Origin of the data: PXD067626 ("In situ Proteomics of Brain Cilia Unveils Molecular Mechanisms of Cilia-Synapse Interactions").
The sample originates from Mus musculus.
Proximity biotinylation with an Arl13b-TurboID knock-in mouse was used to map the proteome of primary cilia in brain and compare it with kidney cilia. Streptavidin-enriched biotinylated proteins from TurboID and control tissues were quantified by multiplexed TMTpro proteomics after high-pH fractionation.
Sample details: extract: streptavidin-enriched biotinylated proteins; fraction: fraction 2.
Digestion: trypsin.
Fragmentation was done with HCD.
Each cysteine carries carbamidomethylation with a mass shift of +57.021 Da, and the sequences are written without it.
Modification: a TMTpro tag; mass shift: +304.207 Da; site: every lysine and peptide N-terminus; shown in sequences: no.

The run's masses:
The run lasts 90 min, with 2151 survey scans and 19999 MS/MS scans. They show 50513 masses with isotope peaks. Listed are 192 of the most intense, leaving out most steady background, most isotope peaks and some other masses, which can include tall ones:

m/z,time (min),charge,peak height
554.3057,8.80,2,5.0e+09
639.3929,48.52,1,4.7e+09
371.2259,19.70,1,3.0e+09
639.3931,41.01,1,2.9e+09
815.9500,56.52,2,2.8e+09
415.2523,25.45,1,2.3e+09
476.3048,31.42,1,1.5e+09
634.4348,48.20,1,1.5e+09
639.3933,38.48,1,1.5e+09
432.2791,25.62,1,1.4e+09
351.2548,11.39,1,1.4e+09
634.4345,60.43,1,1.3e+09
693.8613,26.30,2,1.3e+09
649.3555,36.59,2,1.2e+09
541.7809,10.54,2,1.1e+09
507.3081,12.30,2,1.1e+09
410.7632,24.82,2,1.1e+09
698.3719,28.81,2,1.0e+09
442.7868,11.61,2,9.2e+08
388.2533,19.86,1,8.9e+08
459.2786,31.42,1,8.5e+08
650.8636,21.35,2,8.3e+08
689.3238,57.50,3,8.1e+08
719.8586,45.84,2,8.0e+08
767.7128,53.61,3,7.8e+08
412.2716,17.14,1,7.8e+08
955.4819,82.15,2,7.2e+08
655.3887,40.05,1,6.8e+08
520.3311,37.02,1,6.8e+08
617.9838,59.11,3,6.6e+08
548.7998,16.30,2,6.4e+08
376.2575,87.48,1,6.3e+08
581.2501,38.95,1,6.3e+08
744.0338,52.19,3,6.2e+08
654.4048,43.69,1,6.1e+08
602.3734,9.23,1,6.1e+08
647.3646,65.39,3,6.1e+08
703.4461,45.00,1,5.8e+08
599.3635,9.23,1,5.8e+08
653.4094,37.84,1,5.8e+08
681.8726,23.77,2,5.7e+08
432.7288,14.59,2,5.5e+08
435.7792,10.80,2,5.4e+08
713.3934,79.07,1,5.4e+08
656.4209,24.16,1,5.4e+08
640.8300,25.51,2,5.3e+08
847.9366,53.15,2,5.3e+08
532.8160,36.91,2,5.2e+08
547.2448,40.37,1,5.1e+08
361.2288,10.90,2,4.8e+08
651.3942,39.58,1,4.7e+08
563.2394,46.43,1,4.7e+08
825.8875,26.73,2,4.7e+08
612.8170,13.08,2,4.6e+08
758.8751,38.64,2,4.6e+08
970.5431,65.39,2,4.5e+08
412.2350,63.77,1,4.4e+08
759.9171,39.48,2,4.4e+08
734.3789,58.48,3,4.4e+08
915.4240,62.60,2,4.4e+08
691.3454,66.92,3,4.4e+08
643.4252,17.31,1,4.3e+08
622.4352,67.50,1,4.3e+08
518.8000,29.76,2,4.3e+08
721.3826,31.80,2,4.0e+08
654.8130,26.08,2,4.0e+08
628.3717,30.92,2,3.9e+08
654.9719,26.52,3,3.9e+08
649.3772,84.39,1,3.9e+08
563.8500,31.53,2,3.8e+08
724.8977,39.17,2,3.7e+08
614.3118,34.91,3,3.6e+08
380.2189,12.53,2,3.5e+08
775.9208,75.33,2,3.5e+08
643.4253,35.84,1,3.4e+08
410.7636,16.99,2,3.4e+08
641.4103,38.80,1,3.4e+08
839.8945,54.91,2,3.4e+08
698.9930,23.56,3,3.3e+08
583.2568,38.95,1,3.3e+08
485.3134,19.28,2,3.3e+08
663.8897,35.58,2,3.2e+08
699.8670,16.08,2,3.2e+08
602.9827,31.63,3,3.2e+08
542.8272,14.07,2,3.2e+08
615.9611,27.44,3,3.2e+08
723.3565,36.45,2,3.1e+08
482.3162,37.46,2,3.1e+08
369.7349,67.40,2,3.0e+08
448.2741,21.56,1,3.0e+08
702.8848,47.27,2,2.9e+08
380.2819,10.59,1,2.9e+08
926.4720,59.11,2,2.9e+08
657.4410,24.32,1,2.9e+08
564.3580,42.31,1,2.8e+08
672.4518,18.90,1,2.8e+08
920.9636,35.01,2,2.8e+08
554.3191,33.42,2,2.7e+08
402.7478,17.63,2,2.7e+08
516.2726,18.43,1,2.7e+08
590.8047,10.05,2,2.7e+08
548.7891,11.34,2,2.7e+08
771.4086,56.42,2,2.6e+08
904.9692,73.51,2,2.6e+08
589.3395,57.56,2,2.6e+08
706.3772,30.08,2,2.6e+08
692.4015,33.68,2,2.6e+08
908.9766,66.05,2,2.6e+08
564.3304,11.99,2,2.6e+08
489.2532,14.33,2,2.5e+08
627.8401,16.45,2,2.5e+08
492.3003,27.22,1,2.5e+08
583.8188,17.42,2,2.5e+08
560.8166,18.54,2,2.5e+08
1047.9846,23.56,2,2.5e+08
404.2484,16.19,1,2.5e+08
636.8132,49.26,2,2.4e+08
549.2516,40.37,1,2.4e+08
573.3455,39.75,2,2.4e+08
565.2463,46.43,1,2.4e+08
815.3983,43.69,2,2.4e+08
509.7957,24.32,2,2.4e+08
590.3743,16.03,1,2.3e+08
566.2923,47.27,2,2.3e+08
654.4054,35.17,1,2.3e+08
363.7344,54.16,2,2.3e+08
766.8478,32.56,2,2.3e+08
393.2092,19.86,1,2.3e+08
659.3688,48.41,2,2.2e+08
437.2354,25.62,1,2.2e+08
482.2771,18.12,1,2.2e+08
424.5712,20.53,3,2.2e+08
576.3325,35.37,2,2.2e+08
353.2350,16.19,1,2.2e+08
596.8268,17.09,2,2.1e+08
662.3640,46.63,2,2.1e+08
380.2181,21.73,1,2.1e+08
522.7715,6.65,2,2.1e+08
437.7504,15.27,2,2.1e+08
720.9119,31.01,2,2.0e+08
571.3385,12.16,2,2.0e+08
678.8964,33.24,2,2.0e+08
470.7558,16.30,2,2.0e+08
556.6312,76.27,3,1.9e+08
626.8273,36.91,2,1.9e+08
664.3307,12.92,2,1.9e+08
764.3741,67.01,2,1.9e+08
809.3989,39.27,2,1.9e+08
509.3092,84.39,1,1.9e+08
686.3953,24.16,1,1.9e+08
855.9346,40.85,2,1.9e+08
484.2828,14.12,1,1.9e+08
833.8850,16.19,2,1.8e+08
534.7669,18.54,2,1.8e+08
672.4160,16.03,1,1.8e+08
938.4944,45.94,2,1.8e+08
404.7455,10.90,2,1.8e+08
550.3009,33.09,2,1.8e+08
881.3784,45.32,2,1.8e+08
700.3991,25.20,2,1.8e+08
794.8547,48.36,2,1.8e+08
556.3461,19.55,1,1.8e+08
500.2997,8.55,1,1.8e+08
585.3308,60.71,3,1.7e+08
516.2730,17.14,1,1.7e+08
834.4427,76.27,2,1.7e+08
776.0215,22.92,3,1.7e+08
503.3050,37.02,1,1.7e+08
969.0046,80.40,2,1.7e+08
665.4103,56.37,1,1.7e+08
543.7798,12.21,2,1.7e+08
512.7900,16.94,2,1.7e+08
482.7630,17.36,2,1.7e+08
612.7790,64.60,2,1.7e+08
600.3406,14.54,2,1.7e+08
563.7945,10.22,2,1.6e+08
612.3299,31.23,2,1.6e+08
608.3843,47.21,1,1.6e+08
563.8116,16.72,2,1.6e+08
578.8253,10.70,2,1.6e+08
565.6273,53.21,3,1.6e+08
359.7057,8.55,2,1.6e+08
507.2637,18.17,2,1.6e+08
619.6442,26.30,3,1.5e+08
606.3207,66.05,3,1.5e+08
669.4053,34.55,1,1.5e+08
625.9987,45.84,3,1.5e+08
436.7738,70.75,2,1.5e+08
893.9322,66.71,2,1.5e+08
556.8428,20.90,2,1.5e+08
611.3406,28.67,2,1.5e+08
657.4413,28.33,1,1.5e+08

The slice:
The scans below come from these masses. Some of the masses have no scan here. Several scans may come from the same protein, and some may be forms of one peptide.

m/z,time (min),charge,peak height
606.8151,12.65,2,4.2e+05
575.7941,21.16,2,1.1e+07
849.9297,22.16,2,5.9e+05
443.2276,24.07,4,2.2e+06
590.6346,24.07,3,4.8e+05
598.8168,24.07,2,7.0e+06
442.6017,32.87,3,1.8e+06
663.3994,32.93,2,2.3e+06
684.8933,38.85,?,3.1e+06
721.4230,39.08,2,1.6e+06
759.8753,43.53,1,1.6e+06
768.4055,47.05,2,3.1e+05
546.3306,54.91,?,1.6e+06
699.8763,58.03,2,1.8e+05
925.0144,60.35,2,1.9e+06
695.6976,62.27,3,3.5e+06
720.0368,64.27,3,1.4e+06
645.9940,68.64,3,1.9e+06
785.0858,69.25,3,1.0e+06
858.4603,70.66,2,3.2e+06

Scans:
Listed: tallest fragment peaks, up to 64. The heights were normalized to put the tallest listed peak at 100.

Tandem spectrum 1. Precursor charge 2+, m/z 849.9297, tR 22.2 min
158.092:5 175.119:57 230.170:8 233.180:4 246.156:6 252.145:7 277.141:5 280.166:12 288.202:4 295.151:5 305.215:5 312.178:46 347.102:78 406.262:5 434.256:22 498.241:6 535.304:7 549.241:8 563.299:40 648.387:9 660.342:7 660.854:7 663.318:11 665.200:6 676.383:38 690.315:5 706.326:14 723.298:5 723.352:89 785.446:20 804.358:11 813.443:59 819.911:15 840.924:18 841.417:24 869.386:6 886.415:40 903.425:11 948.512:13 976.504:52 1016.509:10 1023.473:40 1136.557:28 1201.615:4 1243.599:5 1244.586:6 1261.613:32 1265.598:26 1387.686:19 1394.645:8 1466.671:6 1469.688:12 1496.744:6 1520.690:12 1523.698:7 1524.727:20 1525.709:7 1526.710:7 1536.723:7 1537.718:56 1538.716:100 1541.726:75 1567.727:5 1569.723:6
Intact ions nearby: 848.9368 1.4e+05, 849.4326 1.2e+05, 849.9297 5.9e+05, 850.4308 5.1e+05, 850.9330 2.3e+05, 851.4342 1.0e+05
Top hit: EELHYPQGEHR
Probability correct: 99%
Not ruled out: none found
Protein: Reticulocalbin-2 (Rcn2, Q8BP92)
Fragment assignments:
- y1-NH3, 158.092
- y1, 175.119
- y2-NH3, 295.151
- intact tag, 305.215
- y2, 312.178
- a1, 406.262
- b1, 434.256
- y4, 498.241
- a2, 535.304
- internal PQGEH, 549.241
- b2, 563.299
- a3, 648.387
- b3, 676.383
- y6-NH3, 706.326
- y6, 723.352
- a4, 785.446
- b4, 813.443
- prec-H2O^2+, 840.924
- prec-NH3^2+, 841.417
- y7-NH3, 869.386
- y7, 886.415
- a5, 948.512
- b5, 976.504
- y8, 1023.473
- y9, 1136.557
- b7, 1201.615
- y10, 1265.598
- b9, 1387.686
- a10, 1496.744
- b10, 1524.727

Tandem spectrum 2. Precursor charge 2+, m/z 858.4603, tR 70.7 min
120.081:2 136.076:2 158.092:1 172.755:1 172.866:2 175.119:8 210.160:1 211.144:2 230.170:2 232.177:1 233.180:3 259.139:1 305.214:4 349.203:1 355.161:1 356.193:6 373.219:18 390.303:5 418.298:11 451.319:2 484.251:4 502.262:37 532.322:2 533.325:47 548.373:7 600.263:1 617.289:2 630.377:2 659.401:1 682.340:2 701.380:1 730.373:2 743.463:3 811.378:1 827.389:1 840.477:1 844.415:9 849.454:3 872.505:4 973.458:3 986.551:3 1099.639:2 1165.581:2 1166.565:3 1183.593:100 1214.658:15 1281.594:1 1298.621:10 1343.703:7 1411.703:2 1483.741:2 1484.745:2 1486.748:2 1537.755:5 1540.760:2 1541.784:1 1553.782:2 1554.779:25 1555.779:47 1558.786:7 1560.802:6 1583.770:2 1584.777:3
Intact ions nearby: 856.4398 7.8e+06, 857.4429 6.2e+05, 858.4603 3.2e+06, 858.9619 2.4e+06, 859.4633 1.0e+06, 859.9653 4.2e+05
Top hit: LDPLENLDEPTR
Probability correct: 99%
Not ruled out: none found
Protein: Zinc finger ZZ-type and EF-hand domain-containing protein 1 (Zzef1, Q5SSH7)
Fragment assignments:
- y1-NH3, 158.092
- y1, 175.119
- internal PL, 211.144
- y2-NH3, 259.139
- intact tag, 305.214
- y3-NH3, 356.193
- y3, 373.219
- a1, 390.303
- b1, 418.298
- y4-H2O, 484.251
- y4, 502.262
- b2, 533.325
- y5-NH3, 600.263
- y5, 617.289
- b3, 630.377
- internal PLENLD, 682.340
- y6, 730.373
- b4, 743.463
- y7-NH3, 827.389
- y7, 844.415
- prec-H2O^2+, 849.454
- b5, 872.505
- y8, 973.458
- b6, 986.551
- b7, 1099.639
- y10-H2O, 1165.581
- y10-NH3, 1166.565
- y10, 1183.593
- b8, 1214.658
- y11-NH3, 1281.594
- y11, 1298.621
- b9, 1343.703

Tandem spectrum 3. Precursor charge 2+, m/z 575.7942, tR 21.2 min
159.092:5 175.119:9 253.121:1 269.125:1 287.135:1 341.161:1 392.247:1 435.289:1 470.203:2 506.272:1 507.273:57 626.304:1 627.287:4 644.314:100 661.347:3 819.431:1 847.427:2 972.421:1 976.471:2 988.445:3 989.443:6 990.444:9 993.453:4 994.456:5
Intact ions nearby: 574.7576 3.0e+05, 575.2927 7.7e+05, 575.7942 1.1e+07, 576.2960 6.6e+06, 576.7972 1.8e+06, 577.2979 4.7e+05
Top hit: SDPGWER
Probability correct: 98%
Not ruled out: none found
Protein: Misshapen-like kinase 1 (Mink1, Q9JM52)
Fragment assignments:
- imm. W, 159.092
- y1, 175.119
- y2-NH3, 287.135
- internal PGW, 341.161
- b1, 392.247
- internal PGWE, 470.203
- b2, 507.273
- y5-H2O, 626.304
- y5-NH3, 627.287
- y5, 644.314
- b4, 661.347
- a5, 819.431
- b5, 847.427
- b6, 976.471

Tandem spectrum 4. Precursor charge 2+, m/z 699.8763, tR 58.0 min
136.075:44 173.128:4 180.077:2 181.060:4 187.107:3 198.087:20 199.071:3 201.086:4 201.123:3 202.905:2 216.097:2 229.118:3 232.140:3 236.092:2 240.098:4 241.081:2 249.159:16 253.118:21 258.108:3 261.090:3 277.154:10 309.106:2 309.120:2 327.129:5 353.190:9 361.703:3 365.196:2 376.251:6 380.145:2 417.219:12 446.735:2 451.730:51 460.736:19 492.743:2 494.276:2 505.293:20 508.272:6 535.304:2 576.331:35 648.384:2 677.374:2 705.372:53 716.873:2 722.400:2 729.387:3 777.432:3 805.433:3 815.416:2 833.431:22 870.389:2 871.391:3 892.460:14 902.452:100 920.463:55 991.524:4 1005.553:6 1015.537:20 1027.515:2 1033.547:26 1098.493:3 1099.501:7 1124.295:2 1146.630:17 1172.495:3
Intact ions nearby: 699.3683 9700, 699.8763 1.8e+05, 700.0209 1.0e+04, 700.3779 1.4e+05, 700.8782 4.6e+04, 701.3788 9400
Top hit: AEAEQSILYA
Probability correct: 99%
Not ruled out: none found
Protein: Zinc finger ZZ-type and EF-hand domain-containing protein 1 (Zzef1, Q5SSH7)
Fragment assignments:
- imm. Y, 136.075
- internal SI-CO, 173.128
- internal QS-H2O, 198.087
- internal EA, 201.086
- internal SI, 201.123
- internal QS, 216.097
- internal EQ-H2O, 240.098
- internal LY-CO, 249.159
- y2, 253.118
- internal EQ, 258.108
- internal LY, 277.154
- b1, 376.251
- b2, 505.293
- b3, 576.331
- a4, 677.374
- b4, 705.372
- a5, 805.433
- b5-H2O, 815.416
- b5, 833.431
- b6-H2O, 902.452
- b6, 920.463
- a7, 1005.553
- b7-H2O, 1015.537
- b7, 1033.547
- b8, 1146.630

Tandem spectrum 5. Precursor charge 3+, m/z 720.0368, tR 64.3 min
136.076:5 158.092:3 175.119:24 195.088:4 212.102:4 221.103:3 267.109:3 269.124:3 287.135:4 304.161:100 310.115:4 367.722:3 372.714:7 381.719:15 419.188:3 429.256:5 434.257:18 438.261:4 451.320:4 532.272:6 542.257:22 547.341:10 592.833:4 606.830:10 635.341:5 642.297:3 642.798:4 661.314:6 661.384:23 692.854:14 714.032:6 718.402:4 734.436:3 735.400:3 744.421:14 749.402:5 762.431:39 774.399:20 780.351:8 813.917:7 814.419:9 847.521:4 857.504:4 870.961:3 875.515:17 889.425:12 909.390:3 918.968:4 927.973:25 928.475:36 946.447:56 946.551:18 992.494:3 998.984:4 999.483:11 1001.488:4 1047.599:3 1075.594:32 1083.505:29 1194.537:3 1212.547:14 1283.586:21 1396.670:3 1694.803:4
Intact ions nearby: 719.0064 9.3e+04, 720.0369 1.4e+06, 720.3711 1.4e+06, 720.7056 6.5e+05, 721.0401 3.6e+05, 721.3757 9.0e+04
Top hit: EINTLAEHGDLELDER
Probability correct: 99%
Not ruled out: none found
Protein: Zinc finger ZZ-type and EF-hand domain-containing protein 1 (Zzef1, Q5SSH7)
Fragment assignments:
- y1-NH3, 158.092
- y1, 175.119
- internal HG, 195.088
- internal EH, 267.109
- y2-NH3, 287.135
- y2, 304.161
- internal HGD, 310.115
- y3, 419.188
- b1, 434.257
- y4, 532.272
- y9^2+, 542.257
- b2, 547.341
- b8^2+, 606.830
- b9^2+, 635.341
- y11^2+, 642.297
- y11^2+ 13C, 642.798
- y5, 661.314
- b3, 661.384
- b10^2+, 692.854
- prec-H2O^3+, 714.032
- a4, 734.436
- b4-H2O, 744.421
- b11^2+, 749.402
- b4, 762.431
- y6, 774.399
- b12^2+, 813.917
- b12^2+ 13C, 814.419
- a5, 847.521
- b5-H2O, 857.504
- b5, 875.515
- y7, 889.425
- b14-H2O^2+, 918.968
- b14^2+, 927.973
- b14^2+ 13C, 928.475
- y8, 946.447
- b6, 946.551
- b15^2+, 992.494
- a7, 1047.599
- b7, 1075.594
- y9, 1083.505
- y10-H2O, 1194.537
- y10, 1212.547
- y11, 1283.586
- y12, 1396.670

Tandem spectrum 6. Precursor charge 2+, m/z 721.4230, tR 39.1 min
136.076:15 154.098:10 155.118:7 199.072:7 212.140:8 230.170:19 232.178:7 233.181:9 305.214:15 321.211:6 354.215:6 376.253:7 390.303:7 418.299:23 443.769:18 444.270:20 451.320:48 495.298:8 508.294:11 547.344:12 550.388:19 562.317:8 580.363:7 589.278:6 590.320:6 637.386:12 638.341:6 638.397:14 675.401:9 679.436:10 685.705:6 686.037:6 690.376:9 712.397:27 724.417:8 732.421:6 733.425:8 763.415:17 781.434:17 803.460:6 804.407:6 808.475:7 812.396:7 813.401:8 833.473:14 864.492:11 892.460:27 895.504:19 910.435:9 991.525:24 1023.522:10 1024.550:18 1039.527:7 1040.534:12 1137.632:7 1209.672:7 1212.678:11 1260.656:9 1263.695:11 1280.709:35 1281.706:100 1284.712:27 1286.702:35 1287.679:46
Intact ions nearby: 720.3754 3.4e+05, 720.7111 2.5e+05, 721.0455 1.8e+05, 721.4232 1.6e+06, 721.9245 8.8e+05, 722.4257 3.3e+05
Top hit: IESEEVK
Probability correct: 50%
Not ruled out: LESEEVK (confidence 50%)
Mass alone cannot separate the I and L versions.
Protein: SLIT-ROBO Rho GTPase-activating protein 1 (Srgap1, Q91Z69)
Fragment assignments, assuming the first:
- intact tag, 305.214
- a1, 390.303
- b1, 418.299
- y1, 451.320
- b2, 547.344
- y2, 550.388
- y3, 679.436
- b4, 763.415
- y4, 808.475
- b5, 892.460
- y5, 895.504
- b6, 991.525
- y6, 1024.550

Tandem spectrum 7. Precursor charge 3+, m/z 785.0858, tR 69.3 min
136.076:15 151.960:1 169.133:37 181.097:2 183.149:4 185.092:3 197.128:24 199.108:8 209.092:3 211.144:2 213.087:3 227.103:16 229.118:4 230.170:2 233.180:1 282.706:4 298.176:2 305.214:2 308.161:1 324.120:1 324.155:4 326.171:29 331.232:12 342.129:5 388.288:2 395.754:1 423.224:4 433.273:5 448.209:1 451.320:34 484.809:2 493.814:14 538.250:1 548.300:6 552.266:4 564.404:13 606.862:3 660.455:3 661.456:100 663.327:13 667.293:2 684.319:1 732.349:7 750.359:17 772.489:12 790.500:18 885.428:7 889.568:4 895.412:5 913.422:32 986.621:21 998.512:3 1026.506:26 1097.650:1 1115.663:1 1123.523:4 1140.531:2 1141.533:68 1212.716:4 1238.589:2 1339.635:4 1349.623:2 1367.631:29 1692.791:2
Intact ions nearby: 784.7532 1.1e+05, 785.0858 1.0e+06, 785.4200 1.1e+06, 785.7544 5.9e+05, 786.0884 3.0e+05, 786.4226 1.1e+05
Top hit: QDDSYIDPEPVEPLK
Probability correct: 99%
Not ruled out: none found
Protein: Oxysterol-binding protein-related protein 8 (Osbpl8, B9EJ86)
Fragment assignments:
- imm. Y, 136.076
- internal PV-CO, 169.133
- internal PL-CO, 183.149
- internal DP-CO, 185.092
- internal PV, 197.128
- internal PE-CO, 199.108
- internal PE-H2O, 209.092
- internal PL, 211.144
- internal DP, 213.087
- internal PE, 227.103
- internal ID, 229.118
- y2^2+, 282.706
- intact tag, 305.214
- internal DPE-H2O, 324.120
- internal PEP, 324.155
- internal IDP, 326.171
- y3^2+, 331.232
- internal DPE, 342.129
- y4^2+, 395.754
- internal PEPV, 423.224
- b1, 433.273
- y1, 451.320
- y6-H2O^2+, 484.809
- y6^2+, 493.814
- b2, 548.300
- internal PEPVE, 552.266
- y2, 564.404
- y8^2+, 606.862
- y3, 661.456
- b3, 663.327
- b4-H2O, 732.349
- b4, 750.359
- y4-H2O, 772.489
- y4, 790.500
- a5, 885.428
- y5, 889.568
- b5-H2O, 895.412
- b5, 913.422
- y6, 986.621
- a6, 998.512
- b6, 1026.506
- y7-H2O, 1097.650
- y7, 1115.663
- b7-H2O, 1123.523
- b7, 1141.533
- y8, 1212.716
- b8, 1238.589
- a9, 1339.635
- b9-H2O, 1349.623
- b9, 1367.631
- b12, 1692.791

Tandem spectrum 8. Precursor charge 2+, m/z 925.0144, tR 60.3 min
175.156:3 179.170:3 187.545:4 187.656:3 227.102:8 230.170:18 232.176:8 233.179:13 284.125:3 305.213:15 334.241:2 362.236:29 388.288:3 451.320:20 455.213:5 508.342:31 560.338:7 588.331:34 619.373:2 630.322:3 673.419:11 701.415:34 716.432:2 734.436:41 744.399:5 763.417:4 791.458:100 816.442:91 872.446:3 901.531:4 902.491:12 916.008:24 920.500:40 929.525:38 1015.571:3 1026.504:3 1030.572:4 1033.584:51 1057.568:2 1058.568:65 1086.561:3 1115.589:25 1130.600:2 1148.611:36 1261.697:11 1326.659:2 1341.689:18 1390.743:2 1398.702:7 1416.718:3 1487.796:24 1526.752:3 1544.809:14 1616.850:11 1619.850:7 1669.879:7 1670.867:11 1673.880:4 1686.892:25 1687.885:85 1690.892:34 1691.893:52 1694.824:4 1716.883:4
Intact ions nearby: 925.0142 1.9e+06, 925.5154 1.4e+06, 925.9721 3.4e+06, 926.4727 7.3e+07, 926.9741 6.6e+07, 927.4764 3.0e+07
Top hit: GPEIDIEGPEGK
Probability correct: 99%
Not ruled out: none found
Protein: AHNAK nucleoprotein (Ahnak, E9Q616)
Fragment assignments:
- internal PE, 227.102
- internal EGP, 284.125
- intact tag, 305.213
- a1, 334.241
- b1, 362.236
- y1, 451.320
- internal PEID, 455.213
- y2, 508.342
- a3, 560.338
- b3, 588.331
- y3-H2O, 619.373
- a4, 673.419
- b4, 701.415
- y4-H2O, 716.432
- y4, 734.436
- y11^2+, 744.399
- y5, 791.458
- b5, 816.442
- a6, 901.531
- y6-H2O, 902.491
- prec-H2O^2+, 916.008
- y6, 920.500
- b6, 929.525
- y7-H2O, 1015.571
- a7, 1030.572
- y7, 1033.584
- b7, 1058.568
- b8, 1115.589
- y8-H2O, 1130.600
- y8, 1148.611
- y9, 1261.697
- b10, 1341.689
- y10, 1390.743
- b11, 1398.702
- y11, 1487.796

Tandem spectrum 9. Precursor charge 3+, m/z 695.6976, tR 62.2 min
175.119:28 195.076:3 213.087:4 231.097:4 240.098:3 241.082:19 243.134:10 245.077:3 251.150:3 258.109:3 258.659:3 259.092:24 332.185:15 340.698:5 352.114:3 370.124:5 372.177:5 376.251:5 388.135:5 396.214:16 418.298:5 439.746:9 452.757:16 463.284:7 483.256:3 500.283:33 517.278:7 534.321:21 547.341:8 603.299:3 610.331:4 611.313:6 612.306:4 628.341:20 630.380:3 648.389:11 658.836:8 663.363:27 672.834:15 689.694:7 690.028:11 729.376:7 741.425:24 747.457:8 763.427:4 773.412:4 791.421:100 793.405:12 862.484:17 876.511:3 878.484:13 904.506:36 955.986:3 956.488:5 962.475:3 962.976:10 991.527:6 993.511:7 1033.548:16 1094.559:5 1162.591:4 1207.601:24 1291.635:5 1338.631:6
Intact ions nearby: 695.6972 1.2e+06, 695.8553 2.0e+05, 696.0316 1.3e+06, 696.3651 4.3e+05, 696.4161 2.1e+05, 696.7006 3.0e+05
Top hit: LETVDETDHLQPLDR
Probability correct: 99%
Not ruled out: none found
Protein: Zinc finger ZZ-type and EF-hand domain-containing protein 1 (Zzef1, Q5SSH7)
Fragment assignments:
- y1, 175.119
- internal ET-H2O, 213.087
- internal ET, 231.097
- internal DE, 245.077
- internal HL, 251.150
- b1, 418.298
- y7^2+, 439.746
- y4-NH3, 483.256
- y4, 500.283
- b2, 547.341
- y10-H2O^2+, 603.299
- y5-H2O, 610.331
- y5-NH3, 611.313
- y10^2+, 612.306
- y5, 628.341
- b3-H2O, 630.380
- b3, 648.389
- b9^2+, 672.834
- prec-H2O^3+, 689.694
- prec-NH3^3+, 690.028
- b10^2+, 729.376
- y6, 741.425
- b4, 747.457
- b11^2+, 793.405
- b5, 862.484
- y7, 878.484
- b14^2+, 955.986
- b14^2+ 13C, 956.488
- b6, 991.527
- y8, 993.511
- y9, 1094.559
- b8, 1207.601
- y11, 1338.631

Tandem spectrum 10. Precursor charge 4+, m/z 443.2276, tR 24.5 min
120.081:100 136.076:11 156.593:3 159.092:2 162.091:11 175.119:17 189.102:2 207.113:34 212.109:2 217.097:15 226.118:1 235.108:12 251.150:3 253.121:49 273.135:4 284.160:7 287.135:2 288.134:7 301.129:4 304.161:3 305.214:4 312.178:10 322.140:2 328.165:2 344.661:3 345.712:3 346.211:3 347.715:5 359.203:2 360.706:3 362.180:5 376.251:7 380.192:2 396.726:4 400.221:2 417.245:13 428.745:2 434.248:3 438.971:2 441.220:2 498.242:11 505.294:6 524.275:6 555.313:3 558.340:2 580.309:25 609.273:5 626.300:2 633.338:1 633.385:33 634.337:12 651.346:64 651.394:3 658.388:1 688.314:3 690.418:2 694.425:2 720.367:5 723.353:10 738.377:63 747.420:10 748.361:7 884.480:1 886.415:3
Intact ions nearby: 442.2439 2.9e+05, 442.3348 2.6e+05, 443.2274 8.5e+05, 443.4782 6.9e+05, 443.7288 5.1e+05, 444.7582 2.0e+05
Against scan 1, the neutral mass is about 71.04 Da heavier. Shared peaks include that scan's y1, y2, y4, y6 and y7. Moved by the same mass: that scan's b1 to 505.294 (b2 here), b2 to 634.337 (b3 here), b3 to 747.420 (b4 here), b4 to 884.480 (b5 here).
Top hit: AEELHYPQGEHR
Probability correct: 99%
Not ruled out: none found
Protein: Reticulocalbin-2 (Rcn2, Q8BP92)
Fragment assignments:
- imm. Y, 136.076
- y2^2+, 156.593
- y1, 175.119
- y3-H2O^2+, 212.109
- intact tag, 305.214
- y2, 312.178
- y6^2+, 362.180
- b1, 376.251
- prec-NH3^4+, 438.971
- y3, 441.220
- y4, 498.242
- b2, 505.294
- b6^2+, 524.275
- y5-NH3, 609.273
- y5, 626.300
- b3, 634.337
- y6, 723.353
- b4, 747.420
- b5, 884.480
- y7, 886.415

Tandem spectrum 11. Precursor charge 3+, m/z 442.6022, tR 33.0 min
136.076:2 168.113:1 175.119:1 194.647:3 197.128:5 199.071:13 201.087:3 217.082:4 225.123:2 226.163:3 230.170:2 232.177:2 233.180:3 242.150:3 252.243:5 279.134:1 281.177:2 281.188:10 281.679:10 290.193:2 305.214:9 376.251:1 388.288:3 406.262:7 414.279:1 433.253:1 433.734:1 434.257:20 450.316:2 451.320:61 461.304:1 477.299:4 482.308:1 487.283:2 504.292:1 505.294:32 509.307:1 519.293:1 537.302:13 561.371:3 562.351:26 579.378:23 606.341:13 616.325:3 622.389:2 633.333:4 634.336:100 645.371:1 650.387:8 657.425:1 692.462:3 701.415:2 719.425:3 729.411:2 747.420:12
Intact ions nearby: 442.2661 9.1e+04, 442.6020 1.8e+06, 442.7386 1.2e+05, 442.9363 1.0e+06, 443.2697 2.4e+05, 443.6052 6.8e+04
Top hit: EAELGAK
Probability correct: 95%
Not ruled out: none found
Protein: Polyadenylate-binding protein (Pabpc4, Q6PHQ9)
Fragment assignments:
- internal AE, 201.087
- y1^2+, 226.163
- internal LGA, 242.150
- y3-NH3^2+, 281.679
- y3^2+, 290.193
- intact tag, 305.214
- a1, 406.262
- b1, 434.257
- y1, 451.320
- a2, 477.299
- b2-H2O, 487.283
- b2, 505.294
- y3-H2O, 561.371
- y3-NH3, 562.351
- y3, 579.378
- a3, 606.341
- b3-H2O, 616.325
- b3, 634.336
- y4, 692.462
- a4, 719.425
- b4-H2O, 729.411
- b4, 747.420

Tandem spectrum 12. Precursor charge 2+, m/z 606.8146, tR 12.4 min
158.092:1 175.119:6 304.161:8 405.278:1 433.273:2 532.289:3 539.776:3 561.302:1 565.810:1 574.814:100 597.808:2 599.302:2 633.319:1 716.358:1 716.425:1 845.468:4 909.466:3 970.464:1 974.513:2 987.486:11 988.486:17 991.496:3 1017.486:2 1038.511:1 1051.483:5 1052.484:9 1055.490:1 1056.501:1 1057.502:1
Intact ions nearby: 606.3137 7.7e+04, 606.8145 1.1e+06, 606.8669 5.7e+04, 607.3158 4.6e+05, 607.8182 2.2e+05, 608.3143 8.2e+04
Top hit: QM(ox)LSEER
Probability correct: 90%
Not ruled out: none found
Protein: Zinc finger ZZ-type and EF-hand domain-containing protein 1 (Zzef1, Q5SSH7)
Fragment assignments:
- y1-NH3, 158.092
- y1, 175.119
- y2, 304.161
- a1, 405.278
- b1, 433.273
- prec-CH4SO^2+, 574.814
- prec-H2O^2+, 597.808
- y5, 633.319
- y6-CH4SO, 716.358
- b4-CH4SO, 716.425
- b5-CH4SO, 845.468
- b5, 909.466
- b6-CH4SO, 974.513
- b6, 1038.511

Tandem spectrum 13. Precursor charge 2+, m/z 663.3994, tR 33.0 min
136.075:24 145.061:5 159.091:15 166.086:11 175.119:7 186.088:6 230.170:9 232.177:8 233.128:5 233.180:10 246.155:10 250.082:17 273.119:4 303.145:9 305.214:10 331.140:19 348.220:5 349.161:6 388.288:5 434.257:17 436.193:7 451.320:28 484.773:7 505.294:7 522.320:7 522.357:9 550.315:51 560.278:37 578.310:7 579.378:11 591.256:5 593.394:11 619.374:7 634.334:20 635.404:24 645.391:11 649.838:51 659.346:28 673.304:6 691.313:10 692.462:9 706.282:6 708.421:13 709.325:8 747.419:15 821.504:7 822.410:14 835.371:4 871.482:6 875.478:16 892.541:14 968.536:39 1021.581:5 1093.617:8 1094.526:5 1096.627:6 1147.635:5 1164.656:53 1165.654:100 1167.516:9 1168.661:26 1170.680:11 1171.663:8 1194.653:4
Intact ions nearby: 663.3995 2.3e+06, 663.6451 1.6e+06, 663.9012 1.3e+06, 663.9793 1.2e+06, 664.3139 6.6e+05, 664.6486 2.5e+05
The same neutral mass as scan 11, in a different charge state and at about the same time. Shared peaks include that scan's b1, b2, b3, b4, y1, y3 and y4.
Top hit: EAELGAK
Probability correct: 99%
Not ruled out: none found
Protein: Polyadenylate-binding protein (Pabpc4, Q6PHQ9)
Fragment assignments:
- intact tag, 305.214
- b1, 434.257
- y1, 451.320
- b2, 505.294
- y2, 522.357
- y3, 579.378
- b3, 634.334
- y4, 692.462
- b4, 747.419
- y5, 821.504
- b6, 875.478
- y6, 892.541

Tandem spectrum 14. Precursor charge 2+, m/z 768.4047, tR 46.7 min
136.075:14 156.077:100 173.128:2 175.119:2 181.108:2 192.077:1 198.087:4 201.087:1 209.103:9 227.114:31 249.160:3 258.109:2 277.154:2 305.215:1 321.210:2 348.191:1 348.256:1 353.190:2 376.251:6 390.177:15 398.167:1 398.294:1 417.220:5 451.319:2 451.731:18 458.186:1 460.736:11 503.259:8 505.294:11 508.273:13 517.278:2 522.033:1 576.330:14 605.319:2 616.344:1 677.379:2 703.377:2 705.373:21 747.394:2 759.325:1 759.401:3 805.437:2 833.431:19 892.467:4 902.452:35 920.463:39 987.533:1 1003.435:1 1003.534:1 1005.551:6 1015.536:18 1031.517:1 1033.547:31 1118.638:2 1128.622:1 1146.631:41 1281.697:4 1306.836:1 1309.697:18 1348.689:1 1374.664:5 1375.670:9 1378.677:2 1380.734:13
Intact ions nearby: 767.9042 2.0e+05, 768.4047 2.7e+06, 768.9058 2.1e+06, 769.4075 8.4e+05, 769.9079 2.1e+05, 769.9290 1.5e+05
Relative to scan 4, this peptide measures about 137.06 Da heavier. Recurring here: that scan's b1, b2, b3, b4, b5, b6, b7 and b8. Moved by the same mass: that scan's y2 to 390.177 (y3 here).
Top hit: AEAEQSILYAH
Probability correct: 99%
Not ruled out: none found
Protein: Zinc finger ZZ-type and EF-hand domain-containing protein 1 (Zzef1, Q5SSH7)
Fragment assignments:
- imm. Y, 136.075
- y1, 156.077
- internal EA, 201.087
- y2-H2O, 209.103
- y2, 227.114
- internal LY-CO, 249.160
- internal EQ, 258.109
- internal LY, 277.154
- intact tag, 305.215
- internal LYA, 348.191
- a1, 348.256
- b1, 376.251
- y3, 390.177
- internal EAEQ, 458.186
- y4, 503.259
- b2, 505.294
- b3, 576.330
- y5, 616.344
- a4, 677.379
- y6, 703.377
- b4, 705.373
- prec-H2O^2+, 759.401
- a5, 805.437
- b5, 833.431
- a6, 892.467
- b6-H2O, 902.452
- b6, 920.463
- a7, 1005.551
- b7-H2O, 1015.536
- y9, 1031.517
- b7, 1033.547
- a8, 1118.638
- b8-H2O, 1128.622
- b8, 1146.631
- a9, 1281.697
- b9, 1309.697
- b10, 1380.734

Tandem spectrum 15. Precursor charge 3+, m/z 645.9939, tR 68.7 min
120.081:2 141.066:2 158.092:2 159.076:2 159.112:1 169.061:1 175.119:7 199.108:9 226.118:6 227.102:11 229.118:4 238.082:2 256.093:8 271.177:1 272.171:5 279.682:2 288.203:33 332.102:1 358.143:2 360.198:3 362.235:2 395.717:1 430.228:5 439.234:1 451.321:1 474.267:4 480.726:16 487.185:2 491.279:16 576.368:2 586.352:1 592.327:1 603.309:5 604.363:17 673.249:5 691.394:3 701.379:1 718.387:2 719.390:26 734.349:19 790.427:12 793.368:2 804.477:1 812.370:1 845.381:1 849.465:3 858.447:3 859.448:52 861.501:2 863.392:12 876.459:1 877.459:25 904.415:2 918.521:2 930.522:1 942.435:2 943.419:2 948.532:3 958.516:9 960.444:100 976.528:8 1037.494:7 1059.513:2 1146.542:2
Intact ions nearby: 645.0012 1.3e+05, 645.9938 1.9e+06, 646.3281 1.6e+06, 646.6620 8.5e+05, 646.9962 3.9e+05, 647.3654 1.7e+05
Top hit: GEIDASVPEMEADLR
Probability correct: 99%
Not ruled out: none found
Protein: AHNAK nucleoprotein (Ahnak, E9Q616)
Fragment assignments:
- internal AS-H2O, 141.066
- y1-NH3, 158.092
- internal AS, 159.076
- y1, 175.119
- internal PE-CO, 199.108
- internal PE, 227.102
- internal ID, 229.118
- y2-NH3, 271.177
- y2, 288.203
- internal PEM, 358.143
- b1, 362.235
- y4, 474.267
- y8^2+, 480.726
- internal PEME, 487.185
- b2, 491.279
- a3, 576.368
- b3-H2O, 586.352
- y5, 603.309
- b3, 604.363
- internal PEMEAD, 673.249
- a4, 691.394
- b4-H2O, 701.379
- b4, 719.390
- y6, 734.349
- b5, 790.427
- y7-H2O, 845.381
- a6, 849.465
- b6-H2O, 859.448
- y7, 863.392
- b6, 877.459
- y8-H2O, 942.435
- y8-NH3, 943.419
- a7, 948.532
- b7-H2O, 958.516
- y8, 960.444
- b7, 976.528
- y9, 1059.513
- y10, 1146.542

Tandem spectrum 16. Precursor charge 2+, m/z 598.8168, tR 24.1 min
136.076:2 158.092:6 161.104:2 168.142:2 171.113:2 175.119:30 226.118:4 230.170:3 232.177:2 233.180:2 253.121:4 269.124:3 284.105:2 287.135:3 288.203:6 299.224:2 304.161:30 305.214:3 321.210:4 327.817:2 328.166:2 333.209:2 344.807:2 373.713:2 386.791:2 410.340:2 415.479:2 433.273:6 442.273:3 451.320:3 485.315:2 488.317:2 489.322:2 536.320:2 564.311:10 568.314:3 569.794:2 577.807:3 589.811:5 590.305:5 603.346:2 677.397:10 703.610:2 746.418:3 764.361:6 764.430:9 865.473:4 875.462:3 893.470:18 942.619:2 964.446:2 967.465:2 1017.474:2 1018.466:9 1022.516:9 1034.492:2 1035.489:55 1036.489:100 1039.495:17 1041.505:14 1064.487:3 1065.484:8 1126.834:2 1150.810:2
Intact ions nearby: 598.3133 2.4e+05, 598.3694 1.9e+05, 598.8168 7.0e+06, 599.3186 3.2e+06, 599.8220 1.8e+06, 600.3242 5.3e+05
Relative to scan 12, the neutral mass is about 16.00 Da lighter. Shared peaks include that scan's b1, y1 and y2. Moved by the same mass: that scan's b5 to 893.470, b6 to 1022.516.
Top hit: QMLSEER
Probability correct: 98%
Not ruled out: none found
Protein: Zinc finger ZZ-type and EF-hand domain-containing protein 1 (Zzef1, Q5SSH7)
Fragment assignments:
- y1-NH3, 158.092
- y1, 175.119
- y2-NH3, 287.135
- y2, 304.161
- intact tag, 305.214
- b1, 433.273
- a2, 536.320
- b2, 564.311
- prec-H2O^2+, 589.811
- prec-NH3^2+, 590.305
- b3, 677.397
- b4-H2O, 746.418
- y6, 764.361
- b4, 764.430
- a5, 865.473
- b5-H2O, 875.462
- b5, 893.470
- b6, 1022.516

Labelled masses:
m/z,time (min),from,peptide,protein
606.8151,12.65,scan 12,QM(ox)LSEER,Zzef1
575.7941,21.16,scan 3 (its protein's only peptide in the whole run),SDPGWER,Mink1 (rests on one peptide)
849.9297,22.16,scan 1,EELHYPQGEHR,Rcn2
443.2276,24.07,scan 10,AEELHYPQGEHR,Rcn2
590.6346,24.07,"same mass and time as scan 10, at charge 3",AEELHYPQGEHR,Rcn2
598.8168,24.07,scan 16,QMLSEER,Zzef1
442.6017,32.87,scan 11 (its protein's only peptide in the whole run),EAELGAK,Pabpc4 (rests on one peptide)
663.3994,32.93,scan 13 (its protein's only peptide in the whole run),EAELGAK,Pabpc4 (rests on one peptide)
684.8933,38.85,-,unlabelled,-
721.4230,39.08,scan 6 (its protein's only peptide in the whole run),IESEEVK (I or L uncertain),Srgap1 (rests on one peptide)
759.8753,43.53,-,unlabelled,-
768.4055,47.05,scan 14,AEAEQSILYAH,Zzef1
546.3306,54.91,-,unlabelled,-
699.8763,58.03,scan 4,AEAEQSILYA,Zzef1
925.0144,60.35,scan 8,GPEIDIEGPEGK,Ahnak
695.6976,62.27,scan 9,LETVDETDHLQPLDR,Zzef1
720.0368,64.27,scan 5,EINTLAEHGDLELDER,Zzef1
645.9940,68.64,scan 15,GEIDASVPEMEADLR,Ahnak
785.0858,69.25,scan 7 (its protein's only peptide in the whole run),QDDSYIDPEPVEPLK,Osbpl8 (rests on one peptide)
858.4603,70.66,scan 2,LDPLENLDEPTR,Zzef1

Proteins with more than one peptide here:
- Scans 1 and 10: 2 peptides of Reticulocalbin-2 (Rcn2, Q8BP92). These scans cover residues 28-39 of its 320 residues.
- Scans 2, 4, 5, 9, 12, 14 and 16: 6 peptides of Zinc finger ZZ-type and EF-hand domain-containing protein 1 (Zzef1, Q5SSH7). These scans cover residues 708-718, 1444-1458, 2379-2394, 2416-2427 and 2774-2780 of its 2924 residues.
- Scans 8 and 15: 2 peptides of AHNAK nucleoprotein (Ahnak, E9Q616). These scans cover residues 1909-1923 and 4268-4279 of its 5656 residues.